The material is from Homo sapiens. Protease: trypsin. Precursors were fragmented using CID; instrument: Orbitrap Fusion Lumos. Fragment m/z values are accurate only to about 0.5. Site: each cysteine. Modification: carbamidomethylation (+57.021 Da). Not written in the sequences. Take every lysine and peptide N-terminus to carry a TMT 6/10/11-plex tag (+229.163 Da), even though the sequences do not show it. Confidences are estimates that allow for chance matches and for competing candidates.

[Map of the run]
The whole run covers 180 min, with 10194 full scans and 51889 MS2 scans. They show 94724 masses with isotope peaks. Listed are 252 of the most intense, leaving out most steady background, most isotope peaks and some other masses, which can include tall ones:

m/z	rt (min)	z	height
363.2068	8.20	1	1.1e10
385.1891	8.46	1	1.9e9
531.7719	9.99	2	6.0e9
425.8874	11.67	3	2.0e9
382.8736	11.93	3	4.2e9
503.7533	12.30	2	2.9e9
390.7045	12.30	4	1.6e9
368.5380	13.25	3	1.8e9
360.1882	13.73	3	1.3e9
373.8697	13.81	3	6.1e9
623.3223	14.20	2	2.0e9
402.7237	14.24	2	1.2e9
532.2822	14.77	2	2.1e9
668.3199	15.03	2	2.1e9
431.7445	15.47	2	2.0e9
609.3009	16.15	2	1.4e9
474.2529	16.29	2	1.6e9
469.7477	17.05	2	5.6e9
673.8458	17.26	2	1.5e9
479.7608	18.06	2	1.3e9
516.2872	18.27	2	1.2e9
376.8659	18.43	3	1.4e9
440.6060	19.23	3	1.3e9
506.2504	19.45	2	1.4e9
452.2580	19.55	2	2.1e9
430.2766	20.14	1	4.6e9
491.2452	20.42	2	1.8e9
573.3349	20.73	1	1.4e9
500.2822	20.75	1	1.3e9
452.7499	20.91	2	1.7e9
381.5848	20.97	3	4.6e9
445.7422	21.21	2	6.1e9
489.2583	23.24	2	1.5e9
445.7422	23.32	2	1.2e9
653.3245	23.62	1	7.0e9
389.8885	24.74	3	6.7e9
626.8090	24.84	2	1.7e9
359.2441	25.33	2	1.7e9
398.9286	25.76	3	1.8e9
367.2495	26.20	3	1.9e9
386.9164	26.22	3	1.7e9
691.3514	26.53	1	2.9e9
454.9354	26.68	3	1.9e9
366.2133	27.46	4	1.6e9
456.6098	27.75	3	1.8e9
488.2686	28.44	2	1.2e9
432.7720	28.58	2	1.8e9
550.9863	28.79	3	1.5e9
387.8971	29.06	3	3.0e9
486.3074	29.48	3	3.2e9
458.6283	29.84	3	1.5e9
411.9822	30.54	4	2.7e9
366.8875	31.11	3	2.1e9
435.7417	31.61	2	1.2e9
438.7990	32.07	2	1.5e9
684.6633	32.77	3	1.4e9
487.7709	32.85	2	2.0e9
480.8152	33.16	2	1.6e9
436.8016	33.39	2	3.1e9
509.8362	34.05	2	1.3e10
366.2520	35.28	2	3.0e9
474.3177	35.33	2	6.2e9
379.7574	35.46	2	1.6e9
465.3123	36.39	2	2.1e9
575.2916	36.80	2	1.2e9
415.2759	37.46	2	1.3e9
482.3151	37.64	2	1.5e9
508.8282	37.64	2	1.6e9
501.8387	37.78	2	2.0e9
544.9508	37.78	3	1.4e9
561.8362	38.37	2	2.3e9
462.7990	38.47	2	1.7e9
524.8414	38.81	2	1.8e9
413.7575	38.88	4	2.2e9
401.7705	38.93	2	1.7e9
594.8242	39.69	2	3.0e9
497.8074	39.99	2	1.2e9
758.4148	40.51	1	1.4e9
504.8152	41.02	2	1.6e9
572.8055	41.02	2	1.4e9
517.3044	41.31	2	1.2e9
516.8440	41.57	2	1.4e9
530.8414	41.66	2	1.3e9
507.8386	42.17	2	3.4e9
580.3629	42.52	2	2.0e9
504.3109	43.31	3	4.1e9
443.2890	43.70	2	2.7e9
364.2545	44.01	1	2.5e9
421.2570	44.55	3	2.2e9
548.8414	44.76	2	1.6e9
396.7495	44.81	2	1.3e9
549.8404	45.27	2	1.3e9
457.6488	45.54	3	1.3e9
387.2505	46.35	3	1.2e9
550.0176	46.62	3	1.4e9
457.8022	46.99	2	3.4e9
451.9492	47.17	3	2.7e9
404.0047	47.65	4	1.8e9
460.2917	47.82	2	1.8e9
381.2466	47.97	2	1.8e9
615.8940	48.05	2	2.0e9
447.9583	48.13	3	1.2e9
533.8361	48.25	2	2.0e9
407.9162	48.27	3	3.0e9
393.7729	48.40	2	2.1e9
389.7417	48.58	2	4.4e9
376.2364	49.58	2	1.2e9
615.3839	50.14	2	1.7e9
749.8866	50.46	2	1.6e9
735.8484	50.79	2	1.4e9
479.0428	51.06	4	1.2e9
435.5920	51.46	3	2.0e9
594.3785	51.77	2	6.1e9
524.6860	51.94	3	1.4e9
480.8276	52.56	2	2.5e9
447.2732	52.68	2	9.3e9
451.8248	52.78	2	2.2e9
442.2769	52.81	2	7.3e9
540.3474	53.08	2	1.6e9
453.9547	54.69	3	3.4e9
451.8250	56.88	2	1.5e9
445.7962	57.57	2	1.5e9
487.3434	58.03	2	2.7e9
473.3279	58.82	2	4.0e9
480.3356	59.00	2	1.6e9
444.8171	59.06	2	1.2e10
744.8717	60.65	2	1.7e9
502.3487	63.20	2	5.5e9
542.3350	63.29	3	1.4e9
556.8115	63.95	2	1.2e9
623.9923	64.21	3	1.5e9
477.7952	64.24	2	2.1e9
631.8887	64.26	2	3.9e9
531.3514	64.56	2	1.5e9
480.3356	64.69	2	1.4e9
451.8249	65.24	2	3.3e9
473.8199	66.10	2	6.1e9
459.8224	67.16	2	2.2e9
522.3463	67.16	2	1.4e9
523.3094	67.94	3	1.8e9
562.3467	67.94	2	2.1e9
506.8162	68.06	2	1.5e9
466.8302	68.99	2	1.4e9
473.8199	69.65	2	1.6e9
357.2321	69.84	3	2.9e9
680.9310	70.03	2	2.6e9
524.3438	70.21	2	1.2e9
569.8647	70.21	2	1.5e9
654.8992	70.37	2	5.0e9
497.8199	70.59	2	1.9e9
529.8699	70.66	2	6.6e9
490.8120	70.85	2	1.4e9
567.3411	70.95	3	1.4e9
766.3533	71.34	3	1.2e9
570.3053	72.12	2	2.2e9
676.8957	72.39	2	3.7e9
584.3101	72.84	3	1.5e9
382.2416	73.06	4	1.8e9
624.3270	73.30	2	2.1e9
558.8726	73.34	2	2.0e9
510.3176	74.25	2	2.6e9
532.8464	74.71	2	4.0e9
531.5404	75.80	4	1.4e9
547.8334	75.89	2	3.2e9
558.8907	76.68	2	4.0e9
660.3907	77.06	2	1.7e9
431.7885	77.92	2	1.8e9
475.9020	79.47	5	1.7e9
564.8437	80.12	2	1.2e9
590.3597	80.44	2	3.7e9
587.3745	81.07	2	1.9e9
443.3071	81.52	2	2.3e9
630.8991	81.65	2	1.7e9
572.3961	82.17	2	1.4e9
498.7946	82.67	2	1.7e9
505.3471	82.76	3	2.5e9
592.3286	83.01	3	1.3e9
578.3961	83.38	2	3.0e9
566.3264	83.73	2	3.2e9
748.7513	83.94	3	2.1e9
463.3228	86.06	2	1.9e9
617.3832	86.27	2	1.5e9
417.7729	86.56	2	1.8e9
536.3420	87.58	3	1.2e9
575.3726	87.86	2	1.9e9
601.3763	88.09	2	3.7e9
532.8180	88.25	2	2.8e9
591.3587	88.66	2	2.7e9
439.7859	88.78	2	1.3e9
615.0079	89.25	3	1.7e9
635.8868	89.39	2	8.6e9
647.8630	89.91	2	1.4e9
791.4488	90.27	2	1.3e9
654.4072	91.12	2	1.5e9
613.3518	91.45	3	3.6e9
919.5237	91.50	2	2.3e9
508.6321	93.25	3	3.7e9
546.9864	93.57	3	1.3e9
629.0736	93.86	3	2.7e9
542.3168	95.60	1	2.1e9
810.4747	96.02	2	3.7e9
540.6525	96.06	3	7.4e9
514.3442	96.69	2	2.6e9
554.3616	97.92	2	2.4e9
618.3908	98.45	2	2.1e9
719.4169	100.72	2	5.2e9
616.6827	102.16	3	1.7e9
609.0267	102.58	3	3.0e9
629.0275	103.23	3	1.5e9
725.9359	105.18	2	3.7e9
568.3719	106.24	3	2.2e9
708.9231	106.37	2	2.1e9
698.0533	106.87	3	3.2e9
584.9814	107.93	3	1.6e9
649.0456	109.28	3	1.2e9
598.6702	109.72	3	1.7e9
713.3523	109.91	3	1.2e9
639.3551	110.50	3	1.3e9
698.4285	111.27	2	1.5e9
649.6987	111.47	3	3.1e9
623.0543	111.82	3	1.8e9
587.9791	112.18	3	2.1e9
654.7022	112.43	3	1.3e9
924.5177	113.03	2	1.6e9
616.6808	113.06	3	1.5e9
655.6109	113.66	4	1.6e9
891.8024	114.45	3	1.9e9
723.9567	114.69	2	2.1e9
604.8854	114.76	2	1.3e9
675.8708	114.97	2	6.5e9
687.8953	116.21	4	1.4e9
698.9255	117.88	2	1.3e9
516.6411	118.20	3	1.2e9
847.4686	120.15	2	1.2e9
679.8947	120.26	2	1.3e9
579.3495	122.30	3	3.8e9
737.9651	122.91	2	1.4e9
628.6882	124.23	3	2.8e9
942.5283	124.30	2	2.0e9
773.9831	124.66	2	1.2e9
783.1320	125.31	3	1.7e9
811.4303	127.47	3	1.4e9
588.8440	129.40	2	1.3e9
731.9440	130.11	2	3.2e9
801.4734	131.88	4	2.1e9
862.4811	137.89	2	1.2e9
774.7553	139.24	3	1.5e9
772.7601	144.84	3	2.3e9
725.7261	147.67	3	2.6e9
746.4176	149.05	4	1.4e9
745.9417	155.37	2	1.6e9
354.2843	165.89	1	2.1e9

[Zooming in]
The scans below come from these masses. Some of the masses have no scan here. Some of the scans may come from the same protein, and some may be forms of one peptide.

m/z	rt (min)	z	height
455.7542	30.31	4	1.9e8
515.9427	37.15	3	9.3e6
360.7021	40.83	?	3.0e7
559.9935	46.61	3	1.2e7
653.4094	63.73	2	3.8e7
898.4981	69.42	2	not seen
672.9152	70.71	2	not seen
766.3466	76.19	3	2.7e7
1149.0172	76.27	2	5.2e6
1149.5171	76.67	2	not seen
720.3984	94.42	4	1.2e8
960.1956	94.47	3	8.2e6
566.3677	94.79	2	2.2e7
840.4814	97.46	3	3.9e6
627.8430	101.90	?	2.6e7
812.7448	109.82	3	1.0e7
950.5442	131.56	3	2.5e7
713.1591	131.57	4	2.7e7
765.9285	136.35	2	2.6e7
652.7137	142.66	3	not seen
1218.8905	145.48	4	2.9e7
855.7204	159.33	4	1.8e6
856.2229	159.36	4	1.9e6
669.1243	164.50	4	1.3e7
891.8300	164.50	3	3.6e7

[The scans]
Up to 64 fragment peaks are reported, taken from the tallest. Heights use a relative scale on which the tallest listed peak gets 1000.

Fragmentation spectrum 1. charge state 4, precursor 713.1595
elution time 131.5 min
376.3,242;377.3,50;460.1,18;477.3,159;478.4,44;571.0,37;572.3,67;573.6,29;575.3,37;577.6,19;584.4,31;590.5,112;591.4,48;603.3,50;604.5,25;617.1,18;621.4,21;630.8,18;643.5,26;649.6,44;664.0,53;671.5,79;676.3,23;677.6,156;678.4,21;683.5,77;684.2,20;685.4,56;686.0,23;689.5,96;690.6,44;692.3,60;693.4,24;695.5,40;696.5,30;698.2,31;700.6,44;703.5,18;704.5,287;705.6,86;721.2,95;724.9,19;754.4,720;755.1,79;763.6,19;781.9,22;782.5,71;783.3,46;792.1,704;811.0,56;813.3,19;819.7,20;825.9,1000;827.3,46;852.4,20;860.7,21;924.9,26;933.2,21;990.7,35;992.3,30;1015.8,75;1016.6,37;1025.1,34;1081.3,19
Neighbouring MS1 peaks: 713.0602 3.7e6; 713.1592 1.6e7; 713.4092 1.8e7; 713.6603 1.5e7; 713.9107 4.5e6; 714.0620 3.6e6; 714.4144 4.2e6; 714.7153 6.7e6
Annotated peaks: 376.3 (y1 +K); 477.3 (y2 +T); 590.5 (y3 +L); 689.5 (y4 +V); 671.5 (y4-H2O); 695.5 (b4-H2O); 782.5 (b5-H2O); 377.3 (y1 13C); 478.4 (y2 13C); 591.4 (y3 13C); 690.6 (y4 13C)
Best candidate: VREVSQPDWTPPPEVTLVLTK
Confidence: highly likely, 90%
Protein: Protein disulfide-isomerase A4 (PDIA4, P13667)

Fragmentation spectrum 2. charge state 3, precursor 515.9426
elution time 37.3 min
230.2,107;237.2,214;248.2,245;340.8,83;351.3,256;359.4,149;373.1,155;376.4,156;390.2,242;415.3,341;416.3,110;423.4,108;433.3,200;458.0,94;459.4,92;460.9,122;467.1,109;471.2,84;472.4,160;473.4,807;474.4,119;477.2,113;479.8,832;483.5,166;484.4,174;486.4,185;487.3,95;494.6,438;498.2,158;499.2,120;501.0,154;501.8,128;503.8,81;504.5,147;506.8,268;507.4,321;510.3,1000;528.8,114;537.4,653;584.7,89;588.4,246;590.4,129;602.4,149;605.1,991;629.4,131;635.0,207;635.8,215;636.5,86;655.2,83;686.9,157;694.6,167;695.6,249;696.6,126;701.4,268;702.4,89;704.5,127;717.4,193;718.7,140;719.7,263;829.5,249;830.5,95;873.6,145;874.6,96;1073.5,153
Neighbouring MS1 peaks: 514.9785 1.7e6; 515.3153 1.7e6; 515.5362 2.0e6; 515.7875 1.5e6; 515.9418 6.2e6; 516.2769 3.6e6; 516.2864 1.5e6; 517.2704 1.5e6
Annotated peaks: 376.4 (y1 +K); 473.4 (y2 +P); 237.2 (y2++); 588.4 (y3 +D); 717.4 (y4 +E); 423.4 (y5++ +Q); 602.4 (b3 +EEN); 701.4 (b4 +V); 351.3 (b4++); 829.5 (b5 +Q); 415.3 (b5++); 479.8 (b6++ +E); 1073.5 (b7 +D); 537.4 (b7++); 510.3 (prec-H2O+++); 474.4 (y2 13C); 702.4 (b4 13C); 830.5 (b5 13C)
Best candidate: EENVQEDPK
Confidence: almost certain, 99%
Protein: Zinc finger C3H1 domain-containing protein (ZFC3H1, O60293)

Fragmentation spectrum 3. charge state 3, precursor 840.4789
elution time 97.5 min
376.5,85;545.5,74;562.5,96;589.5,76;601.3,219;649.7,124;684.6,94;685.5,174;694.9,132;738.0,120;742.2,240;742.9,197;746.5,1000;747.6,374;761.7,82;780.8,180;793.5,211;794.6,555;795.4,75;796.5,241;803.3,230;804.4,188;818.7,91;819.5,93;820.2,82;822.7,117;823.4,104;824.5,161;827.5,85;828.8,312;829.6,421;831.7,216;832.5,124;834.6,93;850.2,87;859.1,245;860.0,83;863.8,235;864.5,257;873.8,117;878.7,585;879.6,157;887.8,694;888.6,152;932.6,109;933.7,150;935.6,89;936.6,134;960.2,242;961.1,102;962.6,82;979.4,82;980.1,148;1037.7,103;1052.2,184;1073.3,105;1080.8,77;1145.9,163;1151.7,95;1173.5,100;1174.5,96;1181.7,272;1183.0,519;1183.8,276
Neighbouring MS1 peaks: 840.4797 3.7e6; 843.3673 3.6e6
Annotated peaks: 376.5 (y1 +K); 562.5 (y3 +VS); 746.5 (y5 +PS); 932.6 (y7 +SV); 859.1 (y12++); 960.2 (y14++ +SD); 601.3 (b3 +QQD); 803.3 (b5 +SD); 738.0 (b9++); 794.6 (b10++ +L); 887.8 (b12++ +SV); 545.5 (y3-NH3); 827.5 (y6-H2O); 878.7 (b12-H2O++); 834.6 (prec-H2O+++); 747.6 (y5 13C)
Best candidate: QQDSDKLNSLSVPSVSK
Confidence: almost certain, 98%
Protein: Guided entry of tail-anchored proteins factor CAMLG (CAMLG, P49069)

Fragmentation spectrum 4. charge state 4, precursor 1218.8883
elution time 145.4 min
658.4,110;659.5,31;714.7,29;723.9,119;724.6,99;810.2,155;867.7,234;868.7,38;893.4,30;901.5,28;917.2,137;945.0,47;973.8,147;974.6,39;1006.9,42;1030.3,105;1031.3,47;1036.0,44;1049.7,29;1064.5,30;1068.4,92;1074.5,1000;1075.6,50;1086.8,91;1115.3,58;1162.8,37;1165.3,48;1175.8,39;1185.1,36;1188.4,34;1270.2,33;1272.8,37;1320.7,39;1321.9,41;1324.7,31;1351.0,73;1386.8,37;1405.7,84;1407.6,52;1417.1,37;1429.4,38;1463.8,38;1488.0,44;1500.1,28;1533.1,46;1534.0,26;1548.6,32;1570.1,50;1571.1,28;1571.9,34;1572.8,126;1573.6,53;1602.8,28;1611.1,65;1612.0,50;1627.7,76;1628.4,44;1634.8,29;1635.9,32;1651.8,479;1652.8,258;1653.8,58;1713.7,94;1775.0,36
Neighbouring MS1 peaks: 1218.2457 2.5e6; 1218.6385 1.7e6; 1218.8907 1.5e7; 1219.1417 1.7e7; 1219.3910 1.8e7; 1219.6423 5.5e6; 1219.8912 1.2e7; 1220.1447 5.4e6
Annotated peaks: 658.4 (y6); 901.5 (y8 +QD); 1064.5 (y9 +Y); 1320.7 (y11 +QQ); 1651.8 (y14 +PAY); 1272.8 (y20++); 1463.8 (y24++); 1713.7 (y29++); 723.9 (b8++); 810.2 (b10++ +GD); 867.7 (b11++ +D); 917.2 (b12++ +V); 973.8 (b13++ +I); 1030.3 (b14++ +I); 1086.8 (b15++ +I); 1417.1 (b19++); 1611.1 (b23++); 1074.5 (b23+++); 1405.7 (b31+++); 1634.8 (y14-NH3); 1068.4 (b23-H2O+++); 659.5 (y6 13C); 1635.9 (y14-NH3 13C); 1652.8 (y14 13C)
Best candidate: QVQEFLKDGDDVIIIGVFKGESDPAYQQYQDAANNLR picked at isotope +1
Confidence: about even, 50%
Could also be: QVQEFLKDGDDVIIIGVFKGESDPAYQ[Deamidated]QYQDAANNLR [less likely, 15%]; QVQEFLKDGDDVIIIGVFKGESDPAYQQ[Deamidated]YQDAANNLR [less likely, 15%]; anything else [less likely, 20%]
Protein: Protein disulfide-isomerase A4 (PDIA4, P13667), if the peptide is right

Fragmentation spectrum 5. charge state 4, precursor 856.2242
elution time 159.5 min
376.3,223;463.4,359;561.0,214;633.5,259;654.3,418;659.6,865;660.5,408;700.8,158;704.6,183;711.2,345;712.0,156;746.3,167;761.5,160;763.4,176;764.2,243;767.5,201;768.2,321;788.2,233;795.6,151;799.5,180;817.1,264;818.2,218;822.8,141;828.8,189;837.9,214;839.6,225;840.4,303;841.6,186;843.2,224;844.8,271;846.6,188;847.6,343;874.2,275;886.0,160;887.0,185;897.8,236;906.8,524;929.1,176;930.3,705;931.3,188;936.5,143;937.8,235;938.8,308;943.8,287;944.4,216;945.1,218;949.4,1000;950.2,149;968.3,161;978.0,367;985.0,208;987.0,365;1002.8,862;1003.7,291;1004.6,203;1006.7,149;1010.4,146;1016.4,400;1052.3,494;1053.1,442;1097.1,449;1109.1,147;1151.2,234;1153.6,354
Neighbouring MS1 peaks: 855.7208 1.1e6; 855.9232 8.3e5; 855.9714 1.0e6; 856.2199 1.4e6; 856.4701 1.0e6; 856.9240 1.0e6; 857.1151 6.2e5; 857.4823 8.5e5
Annotated peaks: 376.3 (y1 +K); 561.0 (y5++); 711.2 (y7++ +NW); 767.5 (y8++ +L); 817.1 (y9++ +V); 874.2 (y10++ +N); 1002.8 (y12++ +EQ); 1052.3 (y13++ +V); 1109.1 (y14++ +L); 763.4 (y4 or b5)
Best candidate: DFLTGVLDNLVEQNVLNWKEEEK picked at isotope +2
Confidence: highly likely, 90%
Protein: Caspase-4 (CASP4, P49662)

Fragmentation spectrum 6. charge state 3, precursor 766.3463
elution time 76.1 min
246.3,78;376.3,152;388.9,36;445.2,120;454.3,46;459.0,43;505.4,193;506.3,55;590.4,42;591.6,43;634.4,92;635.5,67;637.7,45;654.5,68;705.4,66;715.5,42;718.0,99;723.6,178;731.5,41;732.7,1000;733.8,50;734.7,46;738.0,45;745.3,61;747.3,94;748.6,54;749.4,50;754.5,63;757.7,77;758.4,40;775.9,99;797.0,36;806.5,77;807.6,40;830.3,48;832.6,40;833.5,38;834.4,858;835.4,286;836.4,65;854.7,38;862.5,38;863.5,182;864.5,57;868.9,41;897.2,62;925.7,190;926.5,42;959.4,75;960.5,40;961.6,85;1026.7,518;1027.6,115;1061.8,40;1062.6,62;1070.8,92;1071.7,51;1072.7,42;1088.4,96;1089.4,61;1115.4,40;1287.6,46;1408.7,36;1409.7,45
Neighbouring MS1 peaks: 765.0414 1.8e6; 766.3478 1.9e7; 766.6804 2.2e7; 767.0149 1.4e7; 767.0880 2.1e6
Annotated peaks: 376.3 (y1 +K); 505.4 (y2 +E); 634.4 (y3 +E); 806.5 (y5 +GD); 863.5 (y6 +G); 732.7 (y12++); 797.0 (y13++ +E); 854.7 (y14++ +D); 590.4 (b3 +NDM); 705.4 (b4 +D); 834.4 (b5 +E); 1115.4 (b8 +PPS); 1287.6 (b10 +GD); 718.0 (b11++ +F); 961.6 (b16++); 723.6 (y12-H2O++); 506.3 (y2 13C); 807.6 (y5 13C); 835.4 (b5 13C); 864.5 (y6 13C)
Best candidate: NDMDEPPSGDFGGDEEK
Confidence: almost certain, 99%
Protein: Chromodomain-helicase-DNA-binding protein 4 (CHD4, Q14839)

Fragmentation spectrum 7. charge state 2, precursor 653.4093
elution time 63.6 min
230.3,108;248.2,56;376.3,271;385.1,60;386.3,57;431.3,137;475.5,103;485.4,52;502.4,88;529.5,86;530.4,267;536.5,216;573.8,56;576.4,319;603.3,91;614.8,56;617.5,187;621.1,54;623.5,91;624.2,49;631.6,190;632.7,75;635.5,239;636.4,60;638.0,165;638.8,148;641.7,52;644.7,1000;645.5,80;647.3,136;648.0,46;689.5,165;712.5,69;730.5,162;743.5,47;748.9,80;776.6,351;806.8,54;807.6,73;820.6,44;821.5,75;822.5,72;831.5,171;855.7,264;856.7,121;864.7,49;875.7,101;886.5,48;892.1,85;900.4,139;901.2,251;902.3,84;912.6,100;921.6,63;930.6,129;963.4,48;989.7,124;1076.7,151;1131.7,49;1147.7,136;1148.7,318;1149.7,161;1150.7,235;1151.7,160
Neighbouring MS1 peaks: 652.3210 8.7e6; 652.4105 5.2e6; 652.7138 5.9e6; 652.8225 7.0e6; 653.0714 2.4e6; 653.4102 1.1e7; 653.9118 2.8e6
Annotated peaks: 376.3 (y1 +K); 475.5 (y2 +V); 576.4 (y3 +T); 689.5 (y4 +I); 776.6 (y5 +S); 875.7 (y6 +V); 989.7 (y7 +N); 431.3 (b2 +SN); 530.4 (b3 +V); 617.5 (b4 +S); 730.5 (b5 +I); 831.5 (b6 +T); 930.6 (b7 +V); 712.5 (b5-H2O); 912.6 (b7-H2O); 502.4 (a3); 644.7 (prec-H2O++)
Best candidate: SNVSITVK
Confidence: almost certain, 99%
Protein: Protein arginine N-methyltransferase 9 (PRMT9, Q6P2P2)

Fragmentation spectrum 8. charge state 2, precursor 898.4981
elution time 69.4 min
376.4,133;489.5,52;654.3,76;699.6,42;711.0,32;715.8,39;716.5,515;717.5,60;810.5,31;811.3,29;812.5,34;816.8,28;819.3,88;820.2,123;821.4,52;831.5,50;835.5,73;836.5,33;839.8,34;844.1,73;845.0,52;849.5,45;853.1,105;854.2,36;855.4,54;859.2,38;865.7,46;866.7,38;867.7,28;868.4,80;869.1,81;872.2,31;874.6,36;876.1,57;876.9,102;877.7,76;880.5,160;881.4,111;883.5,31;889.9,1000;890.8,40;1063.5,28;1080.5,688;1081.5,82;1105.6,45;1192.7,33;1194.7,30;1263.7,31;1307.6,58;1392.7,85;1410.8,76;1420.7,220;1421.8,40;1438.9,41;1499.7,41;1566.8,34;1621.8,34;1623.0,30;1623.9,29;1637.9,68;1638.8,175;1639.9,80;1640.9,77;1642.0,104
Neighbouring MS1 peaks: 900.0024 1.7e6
Annotated peaks: 376.4 (y1 +K); 489.5 (y2 +I); 716.5 (y4 +NL); 831.5 (y5 +D); 1105.6 (y8 +GGC); 1192.7 (y9 +S); 1263.7 (y10 +A); 1410.8 (y11 +F); 1080.5 (b8); 1307.6 (b10 +NL); 1420.7 (b11 +I); 699.6 (y4-NH3); 1063.5 (b8-NH3); 1392.7 (y11-H2O or a11); 889.9 (prec-H2O++); 717.5 (y4 13C); 1081.5 (b8 13C); 1421.8 (b11 13C)
Best candidate: RFASGGCDNLIK
Confidence: almost certain, 99%
Protein: Protein SEC13 homolog (SEC13, P55735)

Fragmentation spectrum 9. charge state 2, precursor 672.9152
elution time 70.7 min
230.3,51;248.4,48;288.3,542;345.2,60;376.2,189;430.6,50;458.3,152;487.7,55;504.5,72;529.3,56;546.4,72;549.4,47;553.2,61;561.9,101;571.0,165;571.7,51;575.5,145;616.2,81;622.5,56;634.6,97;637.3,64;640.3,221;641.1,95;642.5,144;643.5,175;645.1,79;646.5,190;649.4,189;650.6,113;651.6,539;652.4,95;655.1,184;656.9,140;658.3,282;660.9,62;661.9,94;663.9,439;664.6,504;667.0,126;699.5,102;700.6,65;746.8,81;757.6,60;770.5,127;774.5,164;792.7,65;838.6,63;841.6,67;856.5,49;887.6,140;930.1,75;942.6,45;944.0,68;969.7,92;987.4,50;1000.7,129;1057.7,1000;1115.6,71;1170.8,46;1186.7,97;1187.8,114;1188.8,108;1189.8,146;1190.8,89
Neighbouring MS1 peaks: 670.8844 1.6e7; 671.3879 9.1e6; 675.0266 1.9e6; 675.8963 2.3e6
Annotated peaks: 376.2 (y1 +K); 504.5 (y2 +Q); 575.5 (y3 +A); 646.5 (y4 +A); 774.5 (y5 +Q); 887.6 (y6 +I); 1000.7 (y7 +L); 345.2 (b1 +D); 458.3 (b2 +L); 699.5 (b4 +IQ); 770.5 (b5 +A); 841.6 (b6 +A); 969.7 (b7 +Q); 757.6 (y5-NH3); 663.9 (prec-H2O++)
Best candidate: DLIQAAQK
Confidence: almost certain, 99%
Protein: Putative Polycomb group protein ASXL2 (ASXL2, Q76L83)

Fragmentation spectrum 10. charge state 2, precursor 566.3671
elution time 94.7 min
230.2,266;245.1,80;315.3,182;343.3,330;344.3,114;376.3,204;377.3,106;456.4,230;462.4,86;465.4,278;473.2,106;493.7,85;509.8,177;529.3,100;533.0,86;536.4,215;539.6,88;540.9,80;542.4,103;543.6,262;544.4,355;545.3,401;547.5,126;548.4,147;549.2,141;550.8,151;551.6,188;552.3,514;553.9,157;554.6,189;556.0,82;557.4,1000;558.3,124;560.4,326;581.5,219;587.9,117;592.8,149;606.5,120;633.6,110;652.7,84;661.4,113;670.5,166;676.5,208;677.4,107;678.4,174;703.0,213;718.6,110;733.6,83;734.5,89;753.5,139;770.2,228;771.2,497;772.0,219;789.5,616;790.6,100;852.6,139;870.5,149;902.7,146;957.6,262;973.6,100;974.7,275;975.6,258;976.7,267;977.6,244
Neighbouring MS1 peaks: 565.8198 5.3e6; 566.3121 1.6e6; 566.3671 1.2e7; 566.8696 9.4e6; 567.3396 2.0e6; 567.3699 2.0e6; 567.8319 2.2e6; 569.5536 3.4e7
Annotated peaks: 462.4 (y4); 676.5 (y6 +TI); 789.5 (y7 +L); 343.3 (b1 +I); 456.4 (b2 +L); 670.5 (b4 +TI); 870.5 (b6 +TV); 957.6 (b7 +S); 245.1 (y2-NH3); 852.6 (b6-H2O); 315.3 (a1); 677.4 (y6 13C); 790.6 (y7 13C)
Best candidate: ILTITVSR
Confidence: almost certain, 99%
Protein: PWWP domain-containing protein 2A (PWWP2A, Q96N64)

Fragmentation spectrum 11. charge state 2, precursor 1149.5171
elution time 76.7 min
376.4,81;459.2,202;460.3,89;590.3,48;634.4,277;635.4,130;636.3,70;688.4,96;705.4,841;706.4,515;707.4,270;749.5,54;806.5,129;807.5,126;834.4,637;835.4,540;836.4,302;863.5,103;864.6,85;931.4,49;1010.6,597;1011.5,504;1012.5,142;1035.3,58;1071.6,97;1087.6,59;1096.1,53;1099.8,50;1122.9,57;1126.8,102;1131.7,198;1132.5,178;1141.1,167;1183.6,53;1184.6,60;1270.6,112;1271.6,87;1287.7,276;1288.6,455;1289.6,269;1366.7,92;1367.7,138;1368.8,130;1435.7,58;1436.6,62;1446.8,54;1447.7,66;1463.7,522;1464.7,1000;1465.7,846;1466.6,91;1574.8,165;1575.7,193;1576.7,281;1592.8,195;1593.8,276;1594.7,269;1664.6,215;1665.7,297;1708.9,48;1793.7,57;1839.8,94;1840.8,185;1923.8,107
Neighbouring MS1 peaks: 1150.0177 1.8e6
Annotated peaks: 376.4 (y1 +K); 634.4 (y3 +EE); 749.5 (y4 +D); 806.5 (y5 +G); 863.5 (y6 +G); 1010.6 (y7 +F); 1366.7 (y11); 1463.7 (y12 +P); 1592.8 (y13 +E); 459.2 (b2 +ND); 590.3 (b3 +M); 705.4 (b4 +D); 834.4 (b5 +E); 931.4 (b6 +P); 1287.7 (b10); 1446.8 (y12-NH3); 1574.8 (y13-H2O); 1575.7 (y13-NH3); 688.4 (b4-NH3); 1270.6 (b10-NH3); 1087.6 (a8); 635.4 (y3 13C); 1271.6 (b10-NH3 13C)
Best candidate: NDMDEPPSGDFGGDEEK picked at isotope +1
Confidence: highly likely, 95%
Protein: Chromodomain-helicase-DNA-binding protein 4 (CHD4, Q14839)

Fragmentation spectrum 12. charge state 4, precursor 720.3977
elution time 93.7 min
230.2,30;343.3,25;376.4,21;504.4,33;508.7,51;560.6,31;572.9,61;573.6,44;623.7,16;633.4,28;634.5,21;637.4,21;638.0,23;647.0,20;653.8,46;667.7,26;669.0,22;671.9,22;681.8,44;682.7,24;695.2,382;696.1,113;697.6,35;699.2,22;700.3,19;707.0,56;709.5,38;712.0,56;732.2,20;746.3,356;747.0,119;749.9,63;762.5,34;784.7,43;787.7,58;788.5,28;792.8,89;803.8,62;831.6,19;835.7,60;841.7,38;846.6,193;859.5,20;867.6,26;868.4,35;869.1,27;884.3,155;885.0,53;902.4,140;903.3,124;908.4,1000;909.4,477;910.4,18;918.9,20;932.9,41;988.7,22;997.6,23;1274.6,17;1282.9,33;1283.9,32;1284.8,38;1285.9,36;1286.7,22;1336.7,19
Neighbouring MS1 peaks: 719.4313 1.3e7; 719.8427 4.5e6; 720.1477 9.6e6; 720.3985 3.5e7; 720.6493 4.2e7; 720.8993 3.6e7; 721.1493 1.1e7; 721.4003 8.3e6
Annotated peaks: 376.4 (y1 +K); 504.4 (y2 +Q); 633.4 (y3 +E); 762.5 (y4 +E); 746.3 (y8++); 343.3 (b1 +L); 637.4 (b6++); 695.2 (b7++ +D); 792.8 (b13+++)
Best candidate: LWKEEEDGQWKEEQK
Confidence: almost certain, 99%
Protein: Protein SEC13 homolog (SEC13, P55735)

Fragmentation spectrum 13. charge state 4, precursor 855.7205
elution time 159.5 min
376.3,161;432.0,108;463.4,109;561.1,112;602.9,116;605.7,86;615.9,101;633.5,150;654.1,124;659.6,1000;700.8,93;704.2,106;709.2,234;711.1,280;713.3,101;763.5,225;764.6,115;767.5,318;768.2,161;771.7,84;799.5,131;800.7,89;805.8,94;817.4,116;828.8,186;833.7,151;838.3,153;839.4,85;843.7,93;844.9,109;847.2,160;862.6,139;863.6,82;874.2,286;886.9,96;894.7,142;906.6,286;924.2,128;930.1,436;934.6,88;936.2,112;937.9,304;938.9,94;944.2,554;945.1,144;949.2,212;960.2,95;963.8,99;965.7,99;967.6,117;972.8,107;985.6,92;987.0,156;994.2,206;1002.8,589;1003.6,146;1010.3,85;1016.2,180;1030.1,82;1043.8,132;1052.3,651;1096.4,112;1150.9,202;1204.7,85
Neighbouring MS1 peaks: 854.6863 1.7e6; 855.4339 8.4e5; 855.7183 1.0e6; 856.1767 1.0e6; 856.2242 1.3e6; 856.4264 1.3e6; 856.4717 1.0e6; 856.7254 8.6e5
Annotated peaks: 376.3 (y1 +K); 561.1 (y5++); 654.1 (y6++ +W); 711.1 (y7++ +N); 767.5 (y8++ +L); 874.2 (y10++ +NV); 937.9 (y11++ +Q); 1002.8 (y12++ +E); 1052.3 (y13++ +V); 862.6 (b6); 1204.7 (b9 +LDN); 659.6 (b10++ +L); 709.2 (b11++ +V); 894.7 (b14++ +EQN); 944.2 (b15++ +V); 1150.9 (b18++ +LNW); 763.5 (y4 or b5); 863.6 (b6 13C)
Best candidate: DFLTGVLDNLVEQNVLNWKEEEK
Confidence: almost certain, 99%
Protein: Caspase-4 (CASP4, P49662)

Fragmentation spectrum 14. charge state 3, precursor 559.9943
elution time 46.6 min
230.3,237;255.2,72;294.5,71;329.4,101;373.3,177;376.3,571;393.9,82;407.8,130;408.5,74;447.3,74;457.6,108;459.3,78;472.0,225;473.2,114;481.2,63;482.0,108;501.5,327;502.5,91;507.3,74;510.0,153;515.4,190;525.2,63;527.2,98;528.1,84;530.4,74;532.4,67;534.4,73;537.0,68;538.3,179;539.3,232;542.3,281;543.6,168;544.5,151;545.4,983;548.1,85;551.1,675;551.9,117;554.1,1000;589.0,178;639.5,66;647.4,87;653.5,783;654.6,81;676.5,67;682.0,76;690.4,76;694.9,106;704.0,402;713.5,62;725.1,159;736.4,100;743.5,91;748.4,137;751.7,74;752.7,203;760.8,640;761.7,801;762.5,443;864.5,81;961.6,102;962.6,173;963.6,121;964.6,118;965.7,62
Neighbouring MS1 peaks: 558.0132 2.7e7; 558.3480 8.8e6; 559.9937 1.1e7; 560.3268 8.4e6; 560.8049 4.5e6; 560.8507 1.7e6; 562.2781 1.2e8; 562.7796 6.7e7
Annotated peaks: 373.3 (y3 +TPR); 736.4 (y6 +SFE); 864.5 (y7 +Q); 294.5 (b1++ +K); 407.8 (b3++ +VQ); 472.0 (b4++ +Q); 515.4 (b5++ +S); 589.0 (b6++ +F); 653.5 (b7++ +E); 704.0 (b8++ +T); 752.7 (b9++ +P); 255.2 (y2-NH3); 694.9 (b8-H2O++); 743.5 (b9-H2O++); 554.1 (prec-H2O+++)
Best candidate: KVQQSFETPR
Confidence: almost certain, 99%
Protein: Caspase-4 (CASP4, P49662)

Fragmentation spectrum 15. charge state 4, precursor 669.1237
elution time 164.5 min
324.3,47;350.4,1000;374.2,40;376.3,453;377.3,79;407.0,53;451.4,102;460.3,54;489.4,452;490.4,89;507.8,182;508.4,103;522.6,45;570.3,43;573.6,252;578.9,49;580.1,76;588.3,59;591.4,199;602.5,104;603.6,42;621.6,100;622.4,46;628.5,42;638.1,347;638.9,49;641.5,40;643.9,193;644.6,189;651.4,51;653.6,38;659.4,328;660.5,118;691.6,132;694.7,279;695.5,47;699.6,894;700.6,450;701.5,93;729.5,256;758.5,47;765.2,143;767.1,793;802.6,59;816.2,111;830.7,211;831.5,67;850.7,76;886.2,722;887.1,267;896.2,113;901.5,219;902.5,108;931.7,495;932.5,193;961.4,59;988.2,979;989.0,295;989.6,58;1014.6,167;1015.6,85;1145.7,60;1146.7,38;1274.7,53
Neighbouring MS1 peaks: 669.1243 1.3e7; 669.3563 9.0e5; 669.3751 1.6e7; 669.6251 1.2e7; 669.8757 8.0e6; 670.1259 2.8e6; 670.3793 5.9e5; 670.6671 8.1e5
Annotated peaks: 376.3 (y1 +K); 489.4 (y2 +L); 602.5 (y3 +L); 699.6 (y4 +P); 350.4 (y4++); 407.0 (y5++ +L); 580.1 (y8++ +DCA); 643.9 (y9++ +Q); 765.2 (y11++ +EL); 830.7 (y12++ +M); 802.6 (b6); 901.5 (b7 +V); 451.4 (b7++); 1014.6 (b8 +L); 507.8 (b8++); 1145.7 (b9 +M); 1274.7 (b10 +E); 638.1 (b10++); 694.7 (b11++ +L); 758.5 (b12++ +Q); 816.2 (b13++ +D); 896.2 (b14++ +C); 931.7 (b15++ +A); 988.2 (b16++ +L); 377.3 (y1 13C); 490.4 (y2 13C); 603.6 (y3 13C); 902.5 (b7 13C); 1015.6 (b8 13C); 1146.7 (b9 13C)
Best candidate: MGVLDGVLMELQDCALPLLK
Confidence: almost certain, 99%
Protein: Malate dehydrogenase, cytoplasmic (MDH1, P40925)

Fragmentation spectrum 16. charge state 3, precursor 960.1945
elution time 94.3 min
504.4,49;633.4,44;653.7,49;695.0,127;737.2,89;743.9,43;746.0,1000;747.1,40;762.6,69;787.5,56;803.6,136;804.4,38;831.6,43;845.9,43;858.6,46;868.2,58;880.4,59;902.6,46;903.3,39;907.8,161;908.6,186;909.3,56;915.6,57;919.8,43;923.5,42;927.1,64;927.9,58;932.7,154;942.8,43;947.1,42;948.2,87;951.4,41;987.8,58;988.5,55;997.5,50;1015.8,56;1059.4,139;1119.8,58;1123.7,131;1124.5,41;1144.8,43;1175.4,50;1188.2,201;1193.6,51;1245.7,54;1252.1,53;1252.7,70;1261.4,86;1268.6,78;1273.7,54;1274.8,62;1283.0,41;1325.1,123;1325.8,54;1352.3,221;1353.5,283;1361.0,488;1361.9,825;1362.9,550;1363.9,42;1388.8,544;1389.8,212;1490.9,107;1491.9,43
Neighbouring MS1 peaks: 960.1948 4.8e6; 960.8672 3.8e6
Same neutral mass as scan 12, at another charge. Shared peaks include that scan's b7++, y2, y3, y4 and y8++.
Annotated peaks: 504.4 (y2 +QK); 633.4 (y3 +E); 762.6 (y4 +E); 1119.8 (y5 +K); 1490.9 (y8 +GQW); 746.0 (y8++); 803.6 (y9++ +D); 868.2 (y10++ +E); 932.7 (y11++ +E); 1015.8 (b4); 1144.8 (b5 +E); 1273.7 (b6 +E); 1388.8 (b7 +D); 695.0 (b7++); 787.5 (b9++ +GQ); 880.4 (b10++ +W); 1059.4 (b11++ +K); 1123.7 (b12++ +E); 1188.2 (b13++ +E); 1252.1 (b14++ +Q); 737.2 (y8-H2O++); 858.6 (a3); 1389.8 (b7 13C); 1491.9 (y8 13C)
Best candidate: LWKEEEDGQWKEEQK
Confidence: almost certain, 99%
Protein: Protein SEC13 homolog (SEC13, P55735)

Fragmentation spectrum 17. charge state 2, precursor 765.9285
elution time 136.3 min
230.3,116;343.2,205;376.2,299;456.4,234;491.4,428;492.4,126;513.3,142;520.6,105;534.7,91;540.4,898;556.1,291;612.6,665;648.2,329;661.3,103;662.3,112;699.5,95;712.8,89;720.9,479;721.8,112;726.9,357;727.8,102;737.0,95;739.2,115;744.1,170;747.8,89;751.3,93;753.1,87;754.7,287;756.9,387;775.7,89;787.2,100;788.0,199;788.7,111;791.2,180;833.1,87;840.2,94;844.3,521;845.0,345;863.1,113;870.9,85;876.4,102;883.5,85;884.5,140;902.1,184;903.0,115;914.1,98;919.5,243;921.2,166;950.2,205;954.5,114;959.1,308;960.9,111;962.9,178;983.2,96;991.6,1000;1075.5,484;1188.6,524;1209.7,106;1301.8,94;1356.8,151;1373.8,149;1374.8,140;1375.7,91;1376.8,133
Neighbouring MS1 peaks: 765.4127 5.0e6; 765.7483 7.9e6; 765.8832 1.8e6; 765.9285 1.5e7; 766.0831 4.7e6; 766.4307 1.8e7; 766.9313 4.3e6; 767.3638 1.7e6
Annotated peaks: 540.4 (y4); 919.5 (y7 +YTD); 1075.5 (y9 +GV); 1188.6 (y10 +I); 343.2 (b1 +L); 456.4 (b2 +I); 513.3 (b3 +G); 612.6 (b4 +V); 775.7 (b5 +Y); 876.4 (b6 +T); 991.6 (b7 +D); 1209.7 (b9 +FA); 1356.8 (b10 +F); 376.2 (y3-NH3); 756.9 (prec-H2O++)
Best candidate: LIGVYTDFAFR
Confidence: almost certain, 99%
Protein: Polynucleotide 5'-hydroxyl-kinase NOL9 (NOL9, Q5SY16)

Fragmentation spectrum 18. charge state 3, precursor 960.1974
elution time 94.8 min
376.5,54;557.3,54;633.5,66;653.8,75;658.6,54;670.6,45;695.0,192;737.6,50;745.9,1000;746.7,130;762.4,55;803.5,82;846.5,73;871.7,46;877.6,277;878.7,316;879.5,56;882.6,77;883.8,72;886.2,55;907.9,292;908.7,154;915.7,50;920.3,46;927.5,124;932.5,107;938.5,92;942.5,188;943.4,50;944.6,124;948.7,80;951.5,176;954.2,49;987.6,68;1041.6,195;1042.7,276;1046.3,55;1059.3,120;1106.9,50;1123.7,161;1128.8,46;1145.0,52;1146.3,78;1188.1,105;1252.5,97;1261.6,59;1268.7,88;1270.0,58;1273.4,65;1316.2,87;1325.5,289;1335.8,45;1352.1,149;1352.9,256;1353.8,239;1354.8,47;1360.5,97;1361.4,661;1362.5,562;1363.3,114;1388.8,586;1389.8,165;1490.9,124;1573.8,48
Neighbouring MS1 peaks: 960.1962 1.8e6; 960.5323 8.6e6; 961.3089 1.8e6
The same neutral mass as scan 12, at another charge. The peaks in common include scan 12's b7++, y3, y4 and y8++.
Annotated peaks: 633.5 (y3 +EQK); 762.4 (y4 +E); 1490.9 (y8); 745.9 (y8++); 803.5 (y9++ +D); 932.5 (y11++ +EE); 1268.7 (y14++ +WKE); 1388.8 (b7); 695.0 (b7++); 1573.8 (b9 +GQ); 1059.3 (b11++ +WK); 1123.7 (b12++ +E); 1188.1 (b13++ +E); 1252.5 (b14++ +Q); 954.2 (prec-H2O+++); 1389.8 (b7 13C)
Best candidate: LWKEEEDGQWKEEQK
Confidence: almost certain, 99%
Protein: Protein SEC13 homolog (SEC13, P55735)

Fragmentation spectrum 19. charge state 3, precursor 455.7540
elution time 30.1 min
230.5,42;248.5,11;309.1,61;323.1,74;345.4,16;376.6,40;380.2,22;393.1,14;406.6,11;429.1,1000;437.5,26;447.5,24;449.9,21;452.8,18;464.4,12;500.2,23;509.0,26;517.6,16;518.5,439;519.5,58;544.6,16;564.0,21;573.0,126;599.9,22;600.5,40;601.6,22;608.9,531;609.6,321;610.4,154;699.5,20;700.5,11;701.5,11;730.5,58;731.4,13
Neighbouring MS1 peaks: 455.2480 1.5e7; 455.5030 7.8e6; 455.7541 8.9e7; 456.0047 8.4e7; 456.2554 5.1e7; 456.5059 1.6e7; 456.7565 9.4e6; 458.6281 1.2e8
Annotated peaks: none made
Best candidate: unidentified

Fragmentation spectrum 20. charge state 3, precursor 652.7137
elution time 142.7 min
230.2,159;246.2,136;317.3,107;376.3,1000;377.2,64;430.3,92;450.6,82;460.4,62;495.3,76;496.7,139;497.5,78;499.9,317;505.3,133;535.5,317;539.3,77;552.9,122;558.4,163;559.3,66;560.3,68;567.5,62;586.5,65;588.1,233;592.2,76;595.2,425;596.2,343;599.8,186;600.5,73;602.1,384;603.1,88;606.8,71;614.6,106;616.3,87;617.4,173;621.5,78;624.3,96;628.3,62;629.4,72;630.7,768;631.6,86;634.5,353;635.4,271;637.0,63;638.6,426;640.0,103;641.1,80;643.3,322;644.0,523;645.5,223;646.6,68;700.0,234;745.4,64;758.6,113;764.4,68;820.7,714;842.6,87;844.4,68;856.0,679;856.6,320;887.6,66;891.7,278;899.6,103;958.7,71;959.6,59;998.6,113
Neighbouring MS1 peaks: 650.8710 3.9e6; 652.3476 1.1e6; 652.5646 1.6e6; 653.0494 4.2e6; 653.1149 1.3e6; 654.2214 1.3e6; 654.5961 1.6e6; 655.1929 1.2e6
Annotated peaks: 246.2 (y2 +AR); 317.3 (y3 +A); 430.3 (y4 +L); 558.4 (y5 +Q); 645.5 (y6 +S); 758.6 (y7 +I); 887.6 (y8 +E); 958.7 (y9 +A); 842.6 (b6); 899.6 (b7 +G); 998.6 (b8 +V); 499.9 (b8++); 535.5 (b9++ +A); 599.8 (b10++ +E); 700.0 (b12++ +IS); 820.7 (b14++ +QL); 856.0 (b15++ +A); 891.7 (b16++ +A); 628.3 (y6-NH3); 586.5 (a4); 614.6 (y12++ or b4); 559.3 (y5 13C); 646.6 (y6 13C)
Best candidate: TIGLDIGVAEISQLAAR
Confidence: highly likely, 90%
Protein: Zinc finger protein 318 (ZNF318, Q5VUA4)

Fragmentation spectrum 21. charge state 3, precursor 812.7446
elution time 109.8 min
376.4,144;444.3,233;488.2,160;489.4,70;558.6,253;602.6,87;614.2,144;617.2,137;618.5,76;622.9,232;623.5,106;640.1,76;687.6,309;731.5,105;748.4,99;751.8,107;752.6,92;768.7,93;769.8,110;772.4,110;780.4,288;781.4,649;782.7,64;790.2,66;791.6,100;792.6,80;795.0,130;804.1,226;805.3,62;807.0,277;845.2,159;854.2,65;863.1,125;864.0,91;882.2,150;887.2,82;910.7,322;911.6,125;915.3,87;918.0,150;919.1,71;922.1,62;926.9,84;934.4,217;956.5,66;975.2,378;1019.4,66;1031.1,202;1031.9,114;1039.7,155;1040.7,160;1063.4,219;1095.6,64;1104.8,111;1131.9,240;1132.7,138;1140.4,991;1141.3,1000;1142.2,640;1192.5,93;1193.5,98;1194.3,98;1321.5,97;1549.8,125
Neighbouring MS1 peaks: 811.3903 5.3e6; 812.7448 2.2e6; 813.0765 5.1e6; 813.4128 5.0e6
Annotated peaks: 376.4 (y1 +K); 489.4 (y2 +I); 602.6 (y3 +I); 731.5 (y4 +E); 444.3 (y5++ +R); 558.6 (y7++ +VE); 622.9 (y8++ +E); 687.6 (y9++ +E); 751.8 (y10++ +E); 845.2 (y12++ +GE); 910.7 (y13++ +M); 975.2 (y14++ +E); 1039.7 (y15++ +E); 488.2 (b2 +EE); 617.2 (b3 +E); 748.4 (b4 +M); 934.4 (b6 +GE); 1063.4 (b7 +E); 1192.5 (b8 +E); 1321.5 (b9 +E); 1549.8 (b11 +VE); 918.0 (b13++ +RE); 807.0 (prec-H2O+++)
Best candidate: EEEMGEEEEVEREIIK
Confidence: almost certain, 99%
Protein: Chromodomain-helicase-DNA-binding protein 4 (CHD4, Q14839)

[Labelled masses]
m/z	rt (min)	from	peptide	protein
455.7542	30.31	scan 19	no label	-
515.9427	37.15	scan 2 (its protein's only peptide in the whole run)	EENVQEDPK	ZFC3H1 (rests on one peptide)
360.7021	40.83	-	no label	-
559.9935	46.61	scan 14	KVQQSFETPR	CASP4
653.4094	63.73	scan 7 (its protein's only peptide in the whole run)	SNVSITVK	PRMT9 (rests on one peptide)
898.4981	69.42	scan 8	RFASGGCDNLIK	SEC13
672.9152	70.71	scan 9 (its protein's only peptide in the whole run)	DLIQAAQK	ASXL2 (rests on one peptide)
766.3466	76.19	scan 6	NDMDEPPSGDFGGDEEK	CHD4
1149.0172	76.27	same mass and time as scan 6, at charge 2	NDMDEPPSGDFGGDEEK	CHD4
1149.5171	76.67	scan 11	NDMDEPPSGDFGGDEEK picked at isotope +1	CHD4
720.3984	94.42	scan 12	LWKEEEDGQWKEEQK	SEC13
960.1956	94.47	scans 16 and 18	LWKEEEDGQWKEEQK	SEC13
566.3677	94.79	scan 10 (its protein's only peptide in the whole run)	ILTITVSR	PWWP2A (rests on one peptide)
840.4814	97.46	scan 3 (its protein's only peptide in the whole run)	QQDSDKLNSLSVPSVSK	CAMLG (rests on one peptide)
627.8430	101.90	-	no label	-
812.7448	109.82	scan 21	EEEMGEEEEVEREIIK	CHD4
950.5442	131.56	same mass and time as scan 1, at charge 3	VREVSQPDWTPPPEVTLVLTK	PDIA4
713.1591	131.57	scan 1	VREVSQPDWTPPPEVTLVLTK	PDIA4
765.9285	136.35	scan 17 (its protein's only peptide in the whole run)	LIGVYTDFAFR	NOL9 (rests on one peptide)
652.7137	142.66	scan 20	TIGLDIGVAEISQLAAR	ZNF318
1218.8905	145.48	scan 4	QVQEFLKDGDDVIIIGVFKGESDPAYQQYQDAANNLR picked at isotope +1 (uncertain)	PDIA4, if the peptide is right
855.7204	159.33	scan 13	DFLTGVLDNLVEQNVLNWKEEEK	CASP4
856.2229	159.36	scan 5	DFLTGVLDNLVEQNVLNWKEEEK picked at isotope +2	CASP4
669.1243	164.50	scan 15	MGVLDGVLMELQDCALPLLK	MDH1
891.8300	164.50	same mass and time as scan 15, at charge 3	MGVLDGVLMELQDCALPLLK	MDH1

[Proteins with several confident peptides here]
- Scans 5, 13 and 14: 2 peptides of Caspase-4 (CASP4, P49662). These scans cover residues 20-42 and 345-354 of its 377 residues.
- Scans 6, 11 and 21: 2 peptides of Chromodomain-helicase-DNA-binding protein 4 (CHD4, Q14839). These scans cover residues 578-594 and 1289-1304 of its 1912 residues.
- Scans 8, 12, 16 and 18: 2 peptides of Protein SEC13 homolog (SEC13, P55735). These scans cover residues 181-207 of its 322 residues.